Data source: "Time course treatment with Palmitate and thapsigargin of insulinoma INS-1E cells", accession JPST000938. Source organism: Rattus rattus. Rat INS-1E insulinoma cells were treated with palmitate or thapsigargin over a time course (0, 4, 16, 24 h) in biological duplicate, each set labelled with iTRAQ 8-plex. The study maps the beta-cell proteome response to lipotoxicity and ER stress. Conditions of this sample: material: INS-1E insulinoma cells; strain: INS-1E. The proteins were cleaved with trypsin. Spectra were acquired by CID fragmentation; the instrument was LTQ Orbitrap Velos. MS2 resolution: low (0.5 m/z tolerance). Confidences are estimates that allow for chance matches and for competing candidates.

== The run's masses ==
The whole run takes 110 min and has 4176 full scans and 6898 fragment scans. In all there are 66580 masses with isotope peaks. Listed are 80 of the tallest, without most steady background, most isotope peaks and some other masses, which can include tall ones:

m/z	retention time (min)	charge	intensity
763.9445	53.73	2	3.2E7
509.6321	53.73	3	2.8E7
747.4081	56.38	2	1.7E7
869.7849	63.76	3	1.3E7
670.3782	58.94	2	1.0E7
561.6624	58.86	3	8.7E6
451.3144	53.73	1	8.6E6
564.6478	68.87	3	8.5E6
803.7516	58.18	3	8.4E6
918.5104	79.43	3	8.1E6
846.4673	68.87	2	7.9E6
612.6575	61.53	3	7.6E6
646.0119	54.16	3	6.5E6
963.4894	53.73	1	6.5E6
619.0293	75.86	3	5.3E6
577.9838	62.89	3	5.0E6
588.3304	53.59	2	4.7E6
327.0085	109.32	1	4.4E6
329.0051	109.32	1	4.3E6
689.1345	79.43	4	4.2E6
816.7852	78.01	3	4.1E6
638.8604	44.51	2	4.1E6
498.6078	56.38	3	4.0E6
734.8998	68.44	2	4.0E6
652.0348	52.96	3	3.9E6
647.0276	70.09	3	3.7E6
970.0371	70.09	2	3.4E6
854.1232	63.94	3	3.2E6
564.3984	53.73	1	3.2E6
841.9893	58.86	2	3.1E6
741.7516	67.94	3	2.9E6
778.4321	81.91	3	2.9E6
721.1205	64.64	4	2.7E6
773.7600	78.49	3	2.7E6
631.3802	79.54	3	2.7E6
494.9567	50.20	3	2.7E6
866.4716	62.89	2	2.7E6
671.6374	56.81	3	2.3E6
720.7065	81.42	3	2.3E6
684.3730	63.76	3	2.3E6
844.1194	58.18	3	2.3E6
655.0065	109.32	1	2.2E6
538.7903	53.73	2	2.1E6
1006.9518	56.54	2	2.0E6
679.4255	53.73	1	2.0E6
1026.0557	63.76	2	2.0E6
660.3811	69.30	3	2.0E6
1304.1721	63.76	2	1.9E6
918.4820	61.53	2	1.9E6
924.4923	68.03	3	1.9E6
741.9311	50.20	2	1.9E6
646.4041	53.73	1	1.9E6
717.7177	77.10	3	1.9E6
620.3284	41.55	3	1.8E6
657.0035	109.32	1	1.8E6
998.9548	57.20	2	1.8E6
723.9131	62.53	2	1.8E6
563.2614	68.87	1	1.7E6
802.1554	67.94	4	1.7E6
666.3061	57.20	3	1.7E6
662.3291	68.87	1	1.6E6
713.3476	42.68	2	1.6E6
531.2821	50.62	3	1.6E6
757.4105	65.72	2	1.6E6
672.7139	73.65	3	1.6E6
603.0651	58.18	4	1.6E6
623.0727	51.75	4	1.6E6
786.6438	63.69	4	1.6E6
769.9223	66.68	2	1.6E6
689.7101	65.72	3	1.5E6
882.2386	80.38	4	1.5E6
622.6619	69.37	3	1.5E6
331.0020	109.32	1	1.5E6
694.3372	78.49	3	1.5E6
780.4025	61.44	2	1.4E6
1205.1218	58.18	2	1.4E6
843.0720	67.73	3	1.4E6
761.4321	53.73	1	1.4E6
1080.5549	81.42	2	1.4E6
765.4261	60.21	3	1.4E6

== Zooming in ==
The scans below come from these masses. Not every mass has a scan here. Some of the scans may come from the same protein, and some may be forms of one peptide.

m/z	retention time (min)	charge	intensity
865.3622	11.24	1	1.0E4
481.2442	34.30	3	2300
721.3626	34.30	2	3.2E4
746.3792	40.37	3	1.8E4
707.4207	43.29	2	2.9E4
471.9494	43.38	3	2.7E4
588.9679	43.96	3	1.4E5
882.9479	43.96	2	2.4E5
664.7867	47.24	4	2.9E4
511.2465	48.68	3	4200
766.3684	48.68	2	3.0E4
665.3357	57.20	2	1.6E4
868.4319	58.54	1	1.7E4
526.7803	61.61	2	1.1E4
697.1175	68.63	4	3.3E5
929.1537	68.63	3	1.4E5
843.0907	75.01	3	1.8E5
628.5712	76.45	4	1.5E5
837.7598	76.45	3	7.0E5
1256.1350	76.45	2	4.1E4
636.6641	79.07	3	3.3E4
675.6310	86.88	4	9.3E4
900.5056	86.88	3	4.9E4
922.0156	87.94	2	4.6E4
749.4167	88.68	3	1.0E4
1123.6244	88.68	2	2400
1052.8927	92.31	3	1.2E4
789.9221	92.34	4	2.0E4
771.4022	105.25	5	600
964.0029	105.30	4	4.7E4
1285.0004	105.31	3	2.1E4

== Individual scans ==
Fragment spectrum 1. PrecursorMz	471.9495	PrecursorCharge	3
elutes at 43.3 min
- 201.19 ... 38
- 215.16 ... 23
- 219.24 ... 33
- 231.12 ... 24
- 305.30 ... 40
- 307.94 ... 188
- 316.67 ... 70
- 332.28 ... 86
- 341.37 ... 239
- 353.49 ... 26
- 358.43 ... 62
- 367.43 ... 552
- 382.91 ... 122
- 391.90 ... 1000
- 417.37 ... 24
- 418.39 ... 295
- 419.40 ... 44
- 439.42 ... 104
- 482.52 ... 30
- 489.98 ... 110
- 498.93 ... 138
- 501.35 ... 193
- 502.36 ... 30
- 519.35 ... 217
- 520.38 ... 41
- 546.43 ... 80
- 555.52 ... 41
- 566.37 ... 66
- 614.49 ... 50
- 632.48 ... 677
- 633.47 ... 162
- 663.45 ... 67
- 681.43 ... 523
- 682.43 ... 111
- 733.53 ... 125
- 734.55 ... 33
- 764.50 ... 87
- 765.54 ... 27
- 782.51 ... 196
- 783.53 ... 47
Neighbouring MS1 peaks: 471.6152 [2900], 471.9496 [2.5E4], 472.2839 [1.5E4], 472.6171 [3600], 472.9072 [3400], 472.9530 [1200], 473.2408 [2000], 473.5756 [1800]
Assignment: (+304.21)-ITITN(+0.98)DK(+304.21)
Confidence: high
Matched peaks:
mz,ion
391.90,y4^2+
632.48,b3
367.43,b4^2+
681.43,y3
418.39,b1
341.37,y3^2+
519.35,b2
782.51,y4
501.35,b2-18
633.47,b3 isotope
498.93,y6^2+
733.53,b4
382.91,y4-18^2+
682.43,y3 isotope
489.98,y6-18^2+
439.42,y5-18^2+
764.50,y4-18
663.45,y3-18
566.37,y2
358.43,b4-18^2+
614.49,b3-18
783.53,y4 isotope
419.40,b1 isotope
520.38,b2 isotope
734.55,b4 isotope
502.36,b2-18 isotope
482.52,b6^2+
765.54,y4-18 isotope

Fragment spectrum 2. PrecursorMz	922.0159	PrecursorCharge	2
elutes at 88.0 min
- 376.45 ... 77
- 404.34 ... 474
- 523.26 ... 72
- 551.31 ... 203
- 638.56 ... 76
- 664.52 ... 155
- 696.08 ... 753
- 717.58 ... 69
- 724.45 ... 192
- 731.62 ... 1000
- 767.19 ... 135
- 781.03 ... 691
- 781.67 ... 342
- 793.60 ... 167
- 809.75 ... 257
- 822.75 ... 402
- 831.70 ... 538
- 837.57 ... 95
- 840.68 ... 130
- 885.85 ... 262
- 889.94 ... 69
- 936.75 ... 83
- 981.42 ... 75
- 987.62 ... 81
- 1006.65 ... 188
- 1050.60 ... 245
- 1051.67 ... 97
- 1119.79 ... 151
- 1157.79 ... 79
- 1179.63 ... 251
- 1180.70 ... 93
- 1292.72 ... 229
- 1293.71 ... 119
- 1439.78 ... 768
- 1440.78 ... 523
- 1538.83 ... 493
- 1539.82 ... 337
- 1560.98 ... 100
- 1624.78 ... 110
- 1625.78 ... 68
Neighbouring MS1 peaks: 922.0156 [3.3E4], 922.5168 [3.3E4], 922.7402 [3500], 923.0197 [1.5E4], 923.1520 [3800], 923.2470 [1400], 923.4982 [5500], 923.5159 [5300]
Assignment: no reliable match

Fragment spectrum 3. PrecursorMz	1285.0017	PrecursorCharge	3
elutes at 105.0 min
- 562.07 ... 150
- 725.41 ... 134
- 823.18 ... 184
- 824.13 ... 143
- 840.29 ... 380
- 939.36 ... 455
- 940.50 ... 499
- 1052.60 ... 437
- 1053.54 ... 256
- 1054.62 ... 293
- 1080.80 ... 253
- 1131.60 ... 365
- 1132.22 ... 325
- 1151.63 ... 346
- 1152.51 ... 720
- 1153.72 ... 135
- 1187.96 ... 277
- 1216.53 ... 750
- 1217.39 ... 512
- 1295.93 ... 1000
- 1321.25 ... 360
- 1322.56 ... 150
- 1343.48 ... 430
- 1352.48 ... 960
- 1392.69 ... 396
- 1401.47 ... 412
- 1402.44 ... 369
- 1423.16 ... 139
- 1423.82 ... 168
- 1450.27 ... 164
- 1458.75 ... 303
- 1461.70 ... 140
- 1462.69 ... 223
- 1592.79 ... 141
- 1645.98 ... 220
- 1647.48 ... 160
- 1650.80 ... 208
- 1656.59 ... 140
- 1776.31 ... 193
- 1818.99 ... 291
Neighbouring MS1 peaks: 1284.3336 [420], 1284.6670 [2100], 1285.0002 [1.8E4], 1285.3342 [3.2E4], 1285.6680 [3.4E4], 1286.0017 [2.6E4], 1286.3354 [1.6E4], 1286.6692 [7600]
Assignment: (+42.01)-M(+15.99)NEEYDVIVLGTGLTEC(+57.02)ILSGIM(+15.99)SVNGK(+304.21)K(+304.21)
Confidence: high
Matched peaks:
mz,ion
1216.53,y17^2+
940.50,y3
939.36,b7
1052.60,b8
1401.47,y21^2+
840.29,b6
1131.60,y15^2+
1151.63,b9
1054.62,y4
1187.96,y16^2+
1053.54,b8 isotope
1080.80,y14^2+
1462.69,b13-17
823.18,y10^2+ or b6-17
562.07,b4
1592.79,b14
1461.70,b13-18
725.41,b5

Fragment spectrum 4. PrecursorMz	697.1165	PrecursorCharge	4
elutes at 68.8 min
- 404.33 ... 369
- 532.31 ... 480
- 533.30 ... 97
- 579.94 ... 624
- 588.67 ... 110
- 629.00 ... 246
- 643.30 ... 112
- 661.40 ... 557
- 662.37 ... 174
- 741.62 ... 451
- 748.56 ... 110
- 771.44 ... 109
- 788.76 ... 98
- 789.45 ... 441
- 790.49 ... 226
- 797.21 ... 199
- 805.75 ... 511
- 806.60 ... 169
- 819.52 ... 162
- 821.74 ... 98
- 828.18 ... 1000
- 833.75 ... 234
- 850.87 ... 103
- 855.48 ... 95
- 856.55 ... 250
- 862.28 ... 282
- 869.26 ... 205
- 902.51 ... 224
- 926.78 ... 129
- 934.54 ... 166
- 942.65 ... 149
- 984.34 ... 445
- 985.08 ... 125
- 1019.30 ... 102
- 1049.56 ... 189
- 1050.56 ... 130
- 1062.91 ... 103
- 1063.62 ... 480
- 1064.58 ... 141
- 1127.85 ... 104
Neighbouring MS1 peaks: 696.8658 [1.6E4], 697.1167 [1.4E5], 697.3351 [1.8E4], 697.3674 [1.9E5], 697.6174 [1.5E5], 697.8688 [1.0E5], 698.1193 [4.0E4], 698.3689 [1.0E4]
Assignment: (+304.21)-VQESADELQK(+304.21)M(+15.99)LQEDELR
Confidence: high
Matched peaks:
mz,ion
661.40,y5 or b3
805.75,y10^2+
532.31,y4
741.62,y9^2+
984.34,y13^2+
789.45,y6
404.33,b1
862.28,y11^2+
790.49,y6 isotope
902.51,y7
869.26,b10^2+
1049.56,y8
934.54,b6
819.52,b5
942.65,b11^2+
1050.56,y8 isotope
926.78,y12^2+
748.56,b4
771.44,y6-18
1127.85,y16^2+ or b14^2+
533.30,y4 isotope

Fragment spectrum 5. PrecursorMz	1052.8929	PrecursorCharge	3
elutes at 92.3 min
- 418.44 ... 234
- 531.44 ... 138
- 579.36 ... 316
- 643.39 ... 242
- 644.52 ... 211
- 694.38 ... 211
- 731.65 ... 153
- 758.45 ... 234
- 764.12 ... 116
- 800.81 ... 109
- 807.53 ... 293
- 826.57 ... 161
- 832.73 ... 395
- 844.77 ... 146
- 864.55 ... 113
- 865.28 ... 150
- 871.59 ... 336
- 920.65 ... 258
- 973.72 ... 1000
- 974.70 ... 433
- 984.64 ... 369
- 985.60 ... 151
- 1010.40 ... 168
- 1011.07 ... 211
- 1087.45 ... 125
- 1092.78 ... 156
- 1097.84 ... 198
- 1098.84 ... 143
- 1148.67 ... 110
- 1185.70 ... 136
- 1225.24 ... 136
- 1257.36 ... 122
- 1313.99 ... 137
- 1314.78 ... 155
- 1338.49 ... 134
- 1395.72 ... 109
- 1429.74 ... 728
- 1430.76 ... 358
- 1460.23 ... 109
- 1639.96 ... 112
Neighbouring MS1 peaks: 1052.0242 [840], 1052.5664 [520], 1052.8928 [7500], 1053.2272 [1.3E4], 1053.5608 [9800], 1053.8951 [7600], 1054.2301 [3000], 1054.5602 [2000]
Assignment: (+304.21)-LILSLEPDEDPLC(+57.02)M(+15.99)LLLIDHM(+15.99)ALR
Confidence: high
Matched peaks:
mz,ion
973.72,b6
1429.74,b10
974.70,b6 isotope
984.64,y8
1430.76,b10 isotope
871.59,y7
643.39,y5
418.44,b1
758.45,y6
1097.84,y9
826.57,b5-18
1092.78,y18^2+
1314.78,b9
731.65,b4
985.60,y8 isotope
844.77,b5
1098.84,y9 isotope
531.44,b2
1313.99,y22^2+
1185.70,b8
1087.45,b16^2+
1257.36,y21^2+
764.12,b11^2+
864.55,y14^2+
1639.96,b12

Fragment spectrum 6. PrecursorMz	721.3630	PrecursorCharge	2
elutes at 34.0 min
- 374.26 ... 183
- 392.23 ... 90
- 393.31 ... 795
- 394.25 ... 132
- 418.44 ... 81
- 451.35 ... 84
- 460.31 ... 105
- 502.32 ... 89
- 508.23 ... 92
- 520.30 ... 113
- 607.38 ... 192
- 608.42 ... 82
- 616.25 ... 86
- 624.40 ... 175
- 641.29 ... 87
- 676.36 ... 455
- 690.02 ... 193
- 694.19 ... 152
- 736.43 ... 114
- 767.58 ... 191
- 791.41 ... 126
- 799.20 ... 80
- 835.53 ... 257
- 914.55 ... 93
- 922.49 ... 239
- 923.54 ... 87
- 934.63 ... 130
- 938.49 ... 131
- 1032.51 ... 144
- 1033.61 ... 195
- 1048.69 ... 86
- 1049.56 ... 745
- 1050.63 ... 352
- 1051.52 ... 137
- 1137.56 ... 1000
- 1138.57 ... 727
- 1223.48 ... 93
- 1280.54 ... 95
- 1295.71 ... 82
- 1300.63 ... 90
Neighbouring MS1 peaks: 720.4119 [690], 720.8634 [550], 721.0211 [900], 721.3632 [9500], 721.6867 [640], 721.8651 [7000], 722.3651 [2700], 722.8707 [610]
Assignment: (+304.21)-SQGEEVDFAR
Confidence: high
Matched peaks:
mz,ion
393.31,y3
1049.56,b7
835.53,b5
922.49,y8
607.38,y5
1032.51,b7-17 or y9-18
394.25,y3 isotope
934.63,b6
736.43,y6
520.30,b2
508.23,y4
392.23,b1
502.32,b2-18
923.54,y8 isotope
608.42,y5 isotope

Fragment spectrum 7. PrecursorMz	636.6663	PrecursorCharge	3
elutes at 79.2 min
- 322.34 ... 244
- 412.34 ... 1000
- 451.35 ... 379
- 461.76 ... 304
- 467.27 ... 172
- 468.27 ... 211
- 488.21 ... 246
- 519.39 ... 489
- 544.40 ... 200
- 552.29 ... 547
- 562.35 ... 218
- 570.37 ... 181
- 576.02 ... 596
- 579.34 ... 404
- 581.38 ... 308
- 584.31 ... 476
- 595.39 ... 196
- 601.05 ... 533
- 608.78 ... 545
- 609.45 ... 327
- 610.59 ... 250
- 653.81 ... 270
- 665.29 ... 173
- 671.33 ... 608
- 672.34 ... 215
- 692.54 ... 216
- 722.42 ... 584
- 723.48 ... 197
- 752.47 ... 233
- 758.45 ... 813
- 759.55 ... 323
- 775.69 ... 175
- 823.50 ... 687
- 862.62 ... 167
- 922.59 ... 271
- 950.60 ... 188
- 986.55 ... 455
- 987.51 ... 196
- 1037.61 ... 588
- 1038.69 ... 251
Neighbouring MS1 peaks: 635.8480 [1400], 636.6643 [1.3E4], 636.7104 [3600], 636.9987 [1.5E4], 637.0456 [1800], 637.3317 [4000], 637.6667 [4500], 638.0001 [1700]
Assignment: (+304.21)-YLGNAVDLSSFDFR
Confidence: high
Matched peaks:
mz,ion
758.45,y6
823.50,b5
671.33,y5
576.02,b8^2+
1037.61,b7
519.39,b7^2+
584.31,y4
986.55,y8
759.55,y6 isotope
581.38,b2
922.59,b6
653.81,b10-18^2+
1038.69,b7 isotope
322.34,y2
752.47,b4
672.34,y5 isotope
468.27,b1
987.51,y8 isotope

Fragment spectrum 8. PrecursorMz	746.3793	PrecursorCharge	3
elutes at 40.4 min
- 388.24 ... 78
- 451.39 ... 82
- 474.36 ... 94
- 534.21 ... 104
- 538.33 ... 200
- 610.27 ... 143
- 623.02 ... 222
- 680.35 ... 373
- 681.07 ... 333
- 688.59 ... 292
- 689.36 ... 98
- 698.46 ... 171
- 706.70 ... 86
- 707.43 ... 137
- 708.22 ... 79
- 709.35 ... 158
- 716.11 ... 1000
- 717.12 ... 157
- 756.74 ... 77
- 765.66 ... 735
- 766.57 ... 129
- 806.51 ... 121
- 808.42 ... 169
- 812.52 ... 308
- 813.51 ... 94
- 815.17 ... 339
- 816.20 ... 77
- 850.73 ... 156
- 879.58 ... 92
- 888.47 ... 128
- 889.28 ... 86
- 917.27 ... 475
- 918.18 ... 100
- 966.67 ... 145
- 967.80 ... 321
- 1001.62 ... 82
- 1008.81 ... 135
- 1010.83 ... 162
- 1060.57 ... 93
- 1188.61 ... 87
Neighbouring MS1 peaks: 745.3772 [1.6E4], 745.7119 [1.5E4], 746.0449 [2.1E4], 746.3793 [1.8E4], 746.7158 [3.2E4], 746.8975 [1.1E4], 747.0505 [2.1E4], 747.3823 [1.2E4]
Assignment: (+304.21)-SGVC(+57.02)GRAGGVQTPVGSQC(+57.02)R
Confidence: very low
Lower-ranked matches: (+304.21)-TYDPSGDSTLPTC(+57.02)SK(+304.21) (very low)
Matched peaks (best match):
mz,ion
765.66,y15^2+
680.35,a4
1188.61,y11

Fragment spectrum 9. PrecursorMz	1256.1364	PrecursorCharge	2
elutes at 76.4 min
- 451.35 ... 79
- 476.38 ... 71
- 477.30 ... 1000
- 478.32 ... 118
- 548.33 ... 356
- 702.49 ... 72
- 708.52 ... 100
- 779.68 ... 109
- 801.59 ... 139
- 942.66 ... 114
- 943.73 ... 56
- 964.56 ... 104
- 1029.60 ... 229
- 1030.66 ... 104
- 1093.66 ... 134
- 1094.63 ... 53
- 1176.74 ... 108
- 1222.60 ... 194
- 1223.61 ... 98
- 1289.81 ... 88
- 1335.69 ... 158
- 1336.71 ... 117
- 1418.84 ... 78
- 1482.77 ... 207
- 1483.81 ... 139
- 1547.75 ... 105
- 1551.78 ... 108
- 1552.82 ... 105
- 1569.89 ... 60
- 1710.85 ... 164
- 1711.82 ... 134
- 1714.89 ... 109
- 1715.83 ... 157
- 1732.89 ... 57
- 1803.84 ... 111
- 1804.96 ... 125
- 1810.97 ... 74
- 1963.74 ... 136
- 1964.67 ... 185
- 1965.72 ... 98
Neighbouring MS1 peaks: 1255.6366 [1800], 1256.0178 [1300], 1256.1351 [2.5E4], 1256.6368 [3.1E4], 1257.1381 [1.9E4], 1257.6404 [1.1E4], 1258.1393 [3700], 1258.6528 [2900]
Assignment: (+304.21)-GDPQVYEELFSYAC(+57.02)PK(+304.21)
Confidence: high
Matched peaks:
mz,ion
477.30,b2
548.33,y2
1029.60,y6
1482.77,b10
1222.60,b8
1964.67,b14 isotope
1710.85,y11
1335.69,b9
1715.83,b12-17
1483.81,b10 isotope
801.59,b5
1963.74,b14
1711.82,y11 isotope
1093.66,b7
1804.96,b13 isotope
478.32,b2 isotope
1336.71,b9 isotope
942.66,y5
1803.84,b13
779.68,y4
1714.89,b12-18
1176.74,y7
1551.78,b11-18
1547.75,y10
964.56,b6
1030.66,y6 isotope
708.52,y3
1223.61,b8 isotope
1289.81,y8
451.35,y1
1418.84,y9
702.49,b4
1569.89,b11
1732.89,b12
943.73,y5 isotope
1094.63,b7 isotope

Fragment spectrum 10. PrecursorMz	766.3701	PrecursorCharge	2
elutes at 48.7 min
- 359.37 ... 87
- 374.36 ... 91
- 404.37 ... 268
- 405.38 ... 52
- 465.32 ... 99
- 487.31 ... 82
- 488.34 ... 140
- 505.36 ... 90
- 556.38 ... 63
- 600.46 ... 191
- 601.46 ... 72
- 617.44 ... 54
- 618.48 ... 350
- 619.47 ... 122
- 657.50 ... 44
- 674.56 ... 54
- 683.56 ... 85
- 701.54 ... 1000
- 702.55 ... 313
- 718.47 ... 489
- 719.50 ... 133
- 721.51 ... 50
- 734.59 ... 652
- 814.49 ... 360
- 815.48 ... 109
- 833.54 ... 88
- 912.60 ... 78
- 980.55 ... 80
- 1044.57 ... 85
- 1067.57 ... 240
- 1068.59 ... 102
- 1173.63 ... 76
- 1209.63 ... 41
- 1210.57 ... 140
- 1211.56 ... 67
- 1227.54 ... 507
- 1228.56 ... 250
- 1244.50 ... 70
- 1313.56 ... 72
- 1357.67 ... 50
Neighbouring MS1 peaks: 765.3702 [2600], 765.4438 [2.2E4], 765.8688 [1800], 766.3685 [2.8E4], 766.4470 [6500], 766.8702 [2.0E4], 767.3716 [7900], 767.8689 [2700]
Assignment: (+304.21)-C(+57.02)SFDTEEALR
Confidence: high
Matched peaks:
mz,ion
718.47,y6
814.49,b4
1067.57,y9
600.46,y5-17
488.34,y4
719.50,y6 isotope
1068.59,y9 isotope
465.32,b1
833.54,y7
359.37,y3
1044.57,b6
980.55,y8
1173.63,b7
601.46,y5-17 isotope
1244.50,b8
617.44,y5
1357.67,b9

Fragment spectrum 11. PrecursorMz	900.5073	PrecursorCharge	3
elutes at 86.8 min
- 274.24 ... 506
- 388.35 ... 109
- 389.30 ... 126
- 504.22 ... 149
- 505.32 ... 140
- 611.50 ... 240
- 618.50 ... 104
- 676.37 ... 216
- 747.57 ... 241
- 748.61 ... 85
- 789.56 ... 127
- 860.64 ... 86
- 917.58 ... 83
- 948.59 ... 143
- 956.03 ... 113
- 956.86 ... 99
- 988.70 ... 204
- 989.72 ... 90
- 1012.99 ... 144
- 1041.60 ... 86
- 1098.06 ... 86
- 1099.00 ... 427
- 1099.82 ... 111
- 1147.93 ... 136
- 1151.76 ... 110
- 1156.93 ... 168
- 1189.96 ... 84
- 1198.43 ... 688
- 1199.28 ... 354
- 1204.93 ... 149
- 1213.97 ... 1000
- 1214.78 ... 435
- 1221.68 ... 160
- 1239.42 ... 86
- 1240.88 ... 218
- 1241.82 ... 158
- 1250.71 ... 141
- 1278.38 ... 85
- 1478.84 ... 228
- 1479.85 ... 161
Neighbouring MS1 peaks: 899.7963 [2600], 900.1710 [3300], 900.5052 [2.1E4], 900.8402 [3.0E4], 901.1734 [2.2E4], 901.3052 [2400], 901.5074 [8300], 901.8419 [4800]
Assignment: (+304.21)-TVLELQYVLDK(+304.21)LGDDDVR
Confidence: high
Matched peaks:
mz,ion
1213.97,b16^2+
274.24,y2
1099.00,b14^2+
747.57,b4
611.50,y8^2+
1478.84,b10
676.37,y6
988.70,b6
1479.85,b10 isotope
1221.68,y8
504.22,y4
1204.93,b16-18^2+
1012.99,b12^2+
1250.71,b8
1147.93,y17^2+ or b15-17^2+
789.56,y7
389.30,y3
956.03,b11^2+
1151.76,b7
618.50,b3
989.72,b6 isotope
1098.06,y16^2+
1041.60,y15^2+ or b13^2+
860.64,b5
748.61,b4 isotope

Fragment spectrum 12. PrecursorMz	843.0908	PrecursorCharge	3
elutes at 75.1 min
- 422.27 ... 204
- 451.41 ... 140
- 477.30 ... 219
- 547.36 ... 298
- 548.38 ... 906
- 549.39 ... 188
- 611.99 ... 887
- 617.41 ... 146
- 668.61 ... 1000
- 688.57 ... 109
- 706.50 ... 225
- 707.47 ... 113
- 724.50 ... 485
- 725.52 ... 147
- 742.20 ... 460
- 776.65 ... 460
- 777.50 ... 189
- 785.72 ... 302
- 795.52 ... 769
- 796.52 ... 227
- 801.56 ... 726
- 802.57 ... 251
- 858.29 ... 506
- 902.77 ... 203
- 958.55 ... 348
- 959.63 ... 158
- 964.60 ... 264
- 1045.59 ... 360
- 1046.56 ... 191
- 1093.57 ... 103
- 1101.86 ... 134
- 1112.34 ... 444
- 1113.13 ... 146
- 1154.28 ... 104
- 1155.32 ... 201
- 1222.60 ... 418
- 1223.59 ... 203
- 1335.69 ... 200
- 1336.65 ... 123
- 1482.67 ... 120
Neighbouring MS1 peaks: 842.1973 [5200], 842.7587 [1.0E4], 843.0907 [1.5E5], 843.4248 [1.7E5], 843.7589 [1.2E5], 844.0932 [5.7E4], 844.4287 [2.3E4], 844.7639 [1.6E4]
Compared with scan 9, this peptide measures about 15.99 Da heavier. Shared peaks include scan 9's b2, b5, b6, b7, b8, b9, b10 and y1. Moved by the same mass: scan 9's y3 to 724.50, y4 to 795.52, y5 to 958.55, y6 to 1045.59.
Assignment: (+304.21)-GDPQVYEELFSYAC(+57.02)P(+15.99)K(+304.21)
Confidence: medium
Matched peaks:
mz,ion
668.61,b9^2+
611.99,b8^2+
795.52,y4
801.56,b5
858.29,b12-18^2+
724.50,y3
742.20,b10^2+
776.65,b11-18^2+
1222.60,b8
1045.59,y6
958.55,y5
785.72,b11^2+
547.36,y2-17 or b7^2+
964.60,b6
802.57,b5 isotope
796.52,y4 isotope
706.50,y3-18
477.30,b2
1223.59,b8 isotope
902.77,b13^2+
1335.69,b9
1046.56,y6 isotope
959.63,y5 isotope
725.52,y3 isotope
451.41,y1
1336.65,b9 isotope
1482.67,b10
1093.57,b7

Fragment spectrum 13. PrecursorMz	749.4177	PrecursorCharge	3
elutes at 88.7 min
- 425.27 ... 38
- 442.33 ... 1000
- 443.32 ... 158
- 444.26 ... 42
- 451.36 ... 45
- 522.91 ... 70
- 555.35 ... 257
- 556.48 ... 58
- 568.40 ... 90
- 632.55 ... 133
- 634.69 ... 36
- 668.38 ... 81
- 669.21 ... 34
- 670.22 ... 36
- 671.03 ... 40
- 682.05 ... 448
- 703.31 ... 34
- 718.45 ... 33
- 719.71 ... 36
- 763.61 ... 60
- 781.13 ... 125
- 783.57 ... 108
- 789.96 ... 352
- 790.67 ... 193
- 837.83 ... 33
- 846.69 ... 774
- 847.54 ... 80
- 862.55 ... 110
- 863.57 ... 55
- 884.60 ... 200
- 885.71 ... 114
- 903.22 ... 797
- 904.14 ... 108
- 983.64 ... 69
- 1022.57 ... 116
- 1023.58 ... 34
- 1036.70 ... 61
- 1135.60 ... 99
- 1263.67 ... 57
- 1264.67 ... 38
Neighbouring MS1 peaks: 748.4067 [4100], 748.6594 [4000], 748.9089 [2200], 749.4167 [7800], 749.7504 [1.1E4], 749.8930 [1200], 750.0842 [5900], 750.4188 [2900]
Assignment: (+304.21)-SLEEVC(+57.02)LQVTDLLPGLR
Confidence: high
Matched peaks:
mz,ion
442.33,y4
903.22,b13^2+
846.69,b12^2+
682.05,b9^2+
789.96,b11^2+
555.35,y5
884.60,y8
443.32,y4 isotope
632.55,b8^2+
781.13,b11-18^2+
1022.57,b6
885.71,y8 isotope
862.55,b5
783.57,y7
1135.60,b7
568.40,b7^2+
668.38,y6
983.64,y9
1036.70,b16^2+
763.61,b4
1263.67,b8
863.57,b5 isotope
1264.67,b8 isotope
425.27,y4-17
669.21,y6 isotope
1023.58,b6 isotope

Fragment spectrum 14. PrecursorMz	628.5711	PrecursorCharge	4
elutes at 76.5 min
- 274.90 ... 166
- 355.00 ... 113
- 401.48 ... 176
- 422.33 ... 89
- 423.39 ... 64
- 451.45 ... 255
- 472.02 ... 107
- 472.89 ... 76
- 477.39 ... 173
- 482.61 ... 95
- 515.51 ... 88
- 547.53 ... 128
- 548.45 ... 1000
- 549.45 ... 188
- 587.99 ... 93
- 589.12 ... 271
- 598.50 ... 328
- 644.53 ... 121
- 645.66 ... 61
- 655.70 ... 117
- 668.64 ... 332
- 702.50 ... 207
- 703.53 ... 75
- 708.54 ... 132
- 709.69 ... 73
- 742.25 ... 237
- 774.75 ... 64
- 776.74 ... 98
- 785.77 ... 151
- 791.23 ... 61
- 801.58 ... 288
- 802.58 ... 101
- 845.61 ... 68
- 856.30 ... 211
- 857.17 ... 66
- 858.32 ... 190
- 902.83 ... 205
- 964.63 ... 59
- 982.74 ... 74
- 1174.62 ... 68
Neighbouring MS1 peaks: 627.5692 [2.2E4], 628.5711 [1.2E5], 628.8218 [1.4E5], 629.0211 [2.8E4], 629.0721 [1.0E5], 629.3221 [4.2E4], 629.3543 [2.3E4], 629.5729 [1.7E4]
Same neutral mass as scan 9, at another charge and at about the same time. Shared peaks include scan 9's b2, b4, b5, b6, y1, y2 and y3.
Assignment: (+304.21)-GDPQVYEELFSYAC(+57.02)PK(+304.21)
Confidence: high
Matched peaks:
mz,ion
548.45,y2
668.64,b9^2+
801.58,b5
589.12,y7^2+
451.45,y1
742.25,b10^2+
856.30,y11^2+
702.50,b4
902.83,b13^2+
858.32,b12-18^2+
549.45,y2 isotope
401.48,b5^2+
477.39,b2
274.90,y2^2+
785.77,b11^2+
708.54,y3
547.53,b7^2+
355.00,y3^2+
472.02,y5^2+
802.58,b5 isotope
776.74,b11-18^2+
515.51,y6^2+
703.53,b4 isotope
982.74,b14^2+
709.69,y3 isotope
774.75,y10^2+
964.63,b6

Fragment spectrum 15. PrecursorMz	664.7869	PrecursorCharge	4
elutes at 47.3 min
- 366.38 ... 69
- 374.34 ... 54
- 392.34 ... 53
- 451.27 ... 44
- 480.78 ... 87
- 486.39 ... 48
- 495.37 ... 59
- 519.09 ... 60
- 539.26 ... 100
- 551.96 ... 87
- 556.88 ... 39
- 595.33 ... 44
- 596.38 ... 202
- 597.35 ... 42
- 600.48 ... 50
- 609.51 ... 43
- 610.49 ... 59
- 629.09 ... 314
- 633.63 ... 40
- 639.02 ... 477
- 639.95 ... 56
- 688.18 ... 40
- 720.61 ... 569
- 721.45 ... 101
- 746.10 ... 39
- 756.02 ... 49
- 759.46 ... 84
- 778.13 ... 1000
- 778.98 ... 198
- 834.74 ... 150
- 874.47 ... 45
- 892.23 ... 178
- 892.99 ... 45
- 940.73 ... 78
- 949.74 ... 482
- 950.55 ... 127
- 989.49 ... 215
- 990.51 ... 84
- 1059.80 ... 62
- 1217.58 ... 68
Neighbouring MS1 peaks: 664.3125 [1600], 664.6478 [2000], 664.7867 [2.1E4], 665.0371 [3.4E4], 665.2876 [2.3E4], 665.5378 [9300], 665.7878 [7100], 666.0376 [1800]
Assignment: (+304.21)-SM(+15.99)GYDDLDYGMM(+31.99)SDYGTARR
Confidence: low
Lower-ranked matches: (+304.21)-SM(+15.99)GYDDLDYGM(+31.99)MSDYGTARR (low)
Matched peaks (best match):
mz,ion
778.13,y13^2+
720.61,y12^2+
949.74,y16^2+
639.02,y11^2+
989.49,b6
596.38,b3
892.23,y15^2+
834.74,y14^2+
539.26,b2
551.96,b7^2+
480.78,y12^3+
990.51,b6 isotope
759.46,b4
1217.58,b8
610.49,y10^2+
392.34,b1
486.39,y4-17
874.47,b5
597.35,b3 isotope

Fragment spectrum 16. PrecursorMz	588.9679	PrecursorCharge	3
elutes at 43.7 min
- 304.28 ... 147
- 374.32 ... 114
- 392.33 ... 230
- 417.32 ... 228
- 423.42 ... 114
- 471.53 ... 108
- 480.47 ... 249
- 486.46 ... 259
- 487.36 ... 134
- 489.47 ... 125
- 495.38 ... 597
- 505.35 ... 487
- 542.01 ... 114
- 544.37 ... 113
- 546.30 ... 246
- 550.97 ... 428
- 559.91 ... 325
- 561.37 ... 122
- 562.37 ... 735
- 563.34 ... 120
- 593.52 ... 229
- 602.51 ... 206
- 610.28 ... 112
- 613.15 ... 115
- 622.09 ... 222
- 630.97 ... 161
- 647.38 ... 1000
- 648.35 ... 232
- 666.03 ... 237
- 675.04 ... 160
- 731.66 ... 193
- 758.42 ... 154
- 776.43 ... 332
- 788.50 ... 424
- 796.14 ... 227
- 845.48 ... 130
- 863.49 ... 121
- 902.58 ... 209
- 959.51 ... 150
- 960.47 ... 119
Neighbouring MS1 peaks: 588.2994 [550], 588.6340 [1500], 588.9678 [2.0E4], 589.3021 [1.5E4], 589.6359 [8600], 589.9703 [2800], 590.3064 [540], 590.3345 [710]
Assignment: (+304.21)-SLGPENSETELER
Confidence: high
Matched peaks:
mz,ion
647.38,y5
562.37,b3
495.38,b7^2+
505.35,b2
550.97,b8-18^2+
788.50,b5
776.43,y6
559.91,b8^2+
486.46,b7-18^2+
480.47,y8-18^2+
546.30,y4
666.03,b10-18^2+
648.35,y5 isotope
392.33,b1
593.52,y10-18^2+
417.32,y3
796.14,b12^2+
902.58,b6
602.51,y10^2+
731.66,b11^2+
630.97,y11^2+
675.04,b10^2+
758.42,y6-18
959.51,y8-18
304.28,y2
845.48,y7-18
489.47,y8^2+
863.49,y7
563.34,b3 isotope
423.42,y7-18^2+
544.37,b3-18
610.28,b9^2+

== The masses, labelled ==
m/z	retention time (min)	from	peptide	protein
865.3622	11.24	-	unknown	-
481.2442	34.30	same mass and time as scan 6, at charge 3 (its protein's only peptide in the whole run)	(+304.21)-SQGEEVDFAR	Ddah1 (rests on one peptide)
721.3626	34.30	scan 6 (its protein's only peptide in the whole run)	(+304.21)-SQGEEVDFAR	Ddah1 (rests on one peptide)
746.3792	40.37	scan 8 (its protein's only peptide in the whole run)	(+304.21)-SGVC(+57.02)GRAGGVQTPVGSQC(+57.02)R (only a guess)	LRRGT00067 (Q6TUH7), if the peptide is right (rests on one peptide)
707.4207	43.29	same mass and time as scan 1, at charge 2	(+304.21)-ITITN(+0.98)DK(+304.21)	Hspa8 (or a close relative)
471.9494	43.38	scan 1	(+304.21)-ITITN(+0.98)DK(+304.21)	Hspa8 (or a close relative)
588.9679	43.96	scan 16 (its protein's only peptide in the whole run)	(+304.21)-SLGPENSETELER	Shtn1 (rests on one peptide)
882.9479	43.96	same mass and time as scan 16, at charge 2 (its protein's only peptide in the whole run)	(+304.21)-SLGPENSETELER	Shtn1 (rests on one peptide)
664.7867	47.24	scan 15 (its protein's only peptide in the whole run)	(+304.21)-SM(+15.99)GYDDLDYGMM(+31.99)SDYGTARR (site uncertain)	Ctnnd1 (rests on one peptide)
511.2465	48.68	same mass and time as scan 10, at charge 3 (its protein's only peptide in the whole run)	(+304.21)-C(+57.02)SFDTEEALR	Mier1 (rests on one peptide)
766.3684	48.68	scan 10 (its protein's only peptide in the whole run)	(+304.21)-C(+57.02)SFDTEEALR	Mier1 (rests on one peptide)
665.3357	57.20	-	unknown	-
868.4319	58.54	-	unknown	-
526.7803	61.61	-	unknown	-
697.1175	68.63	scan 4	(+304.21)-VQESADELQK(+304.21)M(+15.99)LQEDELR	Arf5
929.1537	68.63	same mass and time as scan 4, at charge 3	(+304.21)-VQESADELQK(+304.21)M(+15.99)LQEDELR	Arf5
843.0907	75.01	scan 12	(+304.21)-GDPQVYEELFSYAC(+57.02)P(+15.99)K(+304.21) (uncertain)	Eif3l, if the peptide is right
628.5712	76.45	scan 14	(+304.21)-GDPQVYEELFSYAC(+57.02)PK(+304.21)	Eif3l
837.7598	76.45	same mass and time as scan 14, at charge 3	(+304.21)-GDPQVYEELFSYAC(+57.02)PK(+304.21)	Eif3l
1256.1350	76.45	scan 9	(+304.21)-GDPQVYEELFSYAC(+57.02)PK(+304.21)	Eif3l
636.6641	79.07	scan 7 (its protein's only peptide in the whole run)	(+304.21)-YLGNAVDLSSFDFR	RCG46680, isoform CRA_b (A6IY09) (rests on one peptide)
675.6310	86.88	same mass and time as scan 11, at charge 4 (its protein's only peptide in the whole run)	(+304.21)-TVLELQYVLDK(+304.21)LGDDDVR	Caprin1 (rests on one peptide)
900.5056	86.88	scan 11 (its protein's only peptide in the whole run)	(+304.21)-TVLELQYVLDK(+304.21)LGDDDVR	Caprin1 (rests on one peptide)
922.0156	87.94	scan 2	unknown	-
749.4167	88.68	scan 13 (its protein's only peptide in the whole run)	(+304.21)-SLEEVC(+57.02)LQVTDLLPGLR	Scap (rests on one peptide)
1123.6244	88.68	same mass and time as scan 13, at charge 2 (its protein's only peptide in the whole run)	(+304.21)-SLEEVC(+57.02)LQVTDLLPGLR	Scap (rests on one peptide)
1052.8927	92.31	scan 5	(+304.21)-LILSLEPDEDPLC(+57.02)M(+15.99)LLLIDHM(+15.99)ALR	Similar to FKSG26 protein (Predicted), isoform CRA_b (A6IZY0)
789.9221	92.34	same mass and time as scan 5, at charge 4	(+304.21)-LILSLEPDEDPLC(+57.02)M(+15.99)LLLIDHM(+15.99)ALR	Similar to FKSG26 protein (Predicted), isoform CRA_b (A6IZY0)
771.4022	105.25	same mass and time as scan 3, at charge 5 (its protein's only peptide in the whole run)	(+42.01)-M(+15.99)NEEYDVIVLGTGLTEC(+57.02)ILSGIM(+15.99)SVNGK(+304.21)K(+304.21)	Gdi2 (rests on one peptide)
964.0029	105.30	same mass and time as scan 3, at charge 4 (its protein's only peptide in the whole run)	(+42.01)-M(+15.99)NEEYDVIVLGTGLTEC(+57.02)ILSGIM(+15.99)SVNGK(+304.21)K(+304.21)	Gdi2 (rests on one peptide)
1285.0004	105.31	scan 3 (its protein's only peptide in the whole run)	(+42.01)-M(+15.99)NEEYDVIVLGTGLTEC(+57.02)ILSGIM(+15.99)SVNGK(+304.21)K(+304.21)	Gdi2 (rests on one peptide)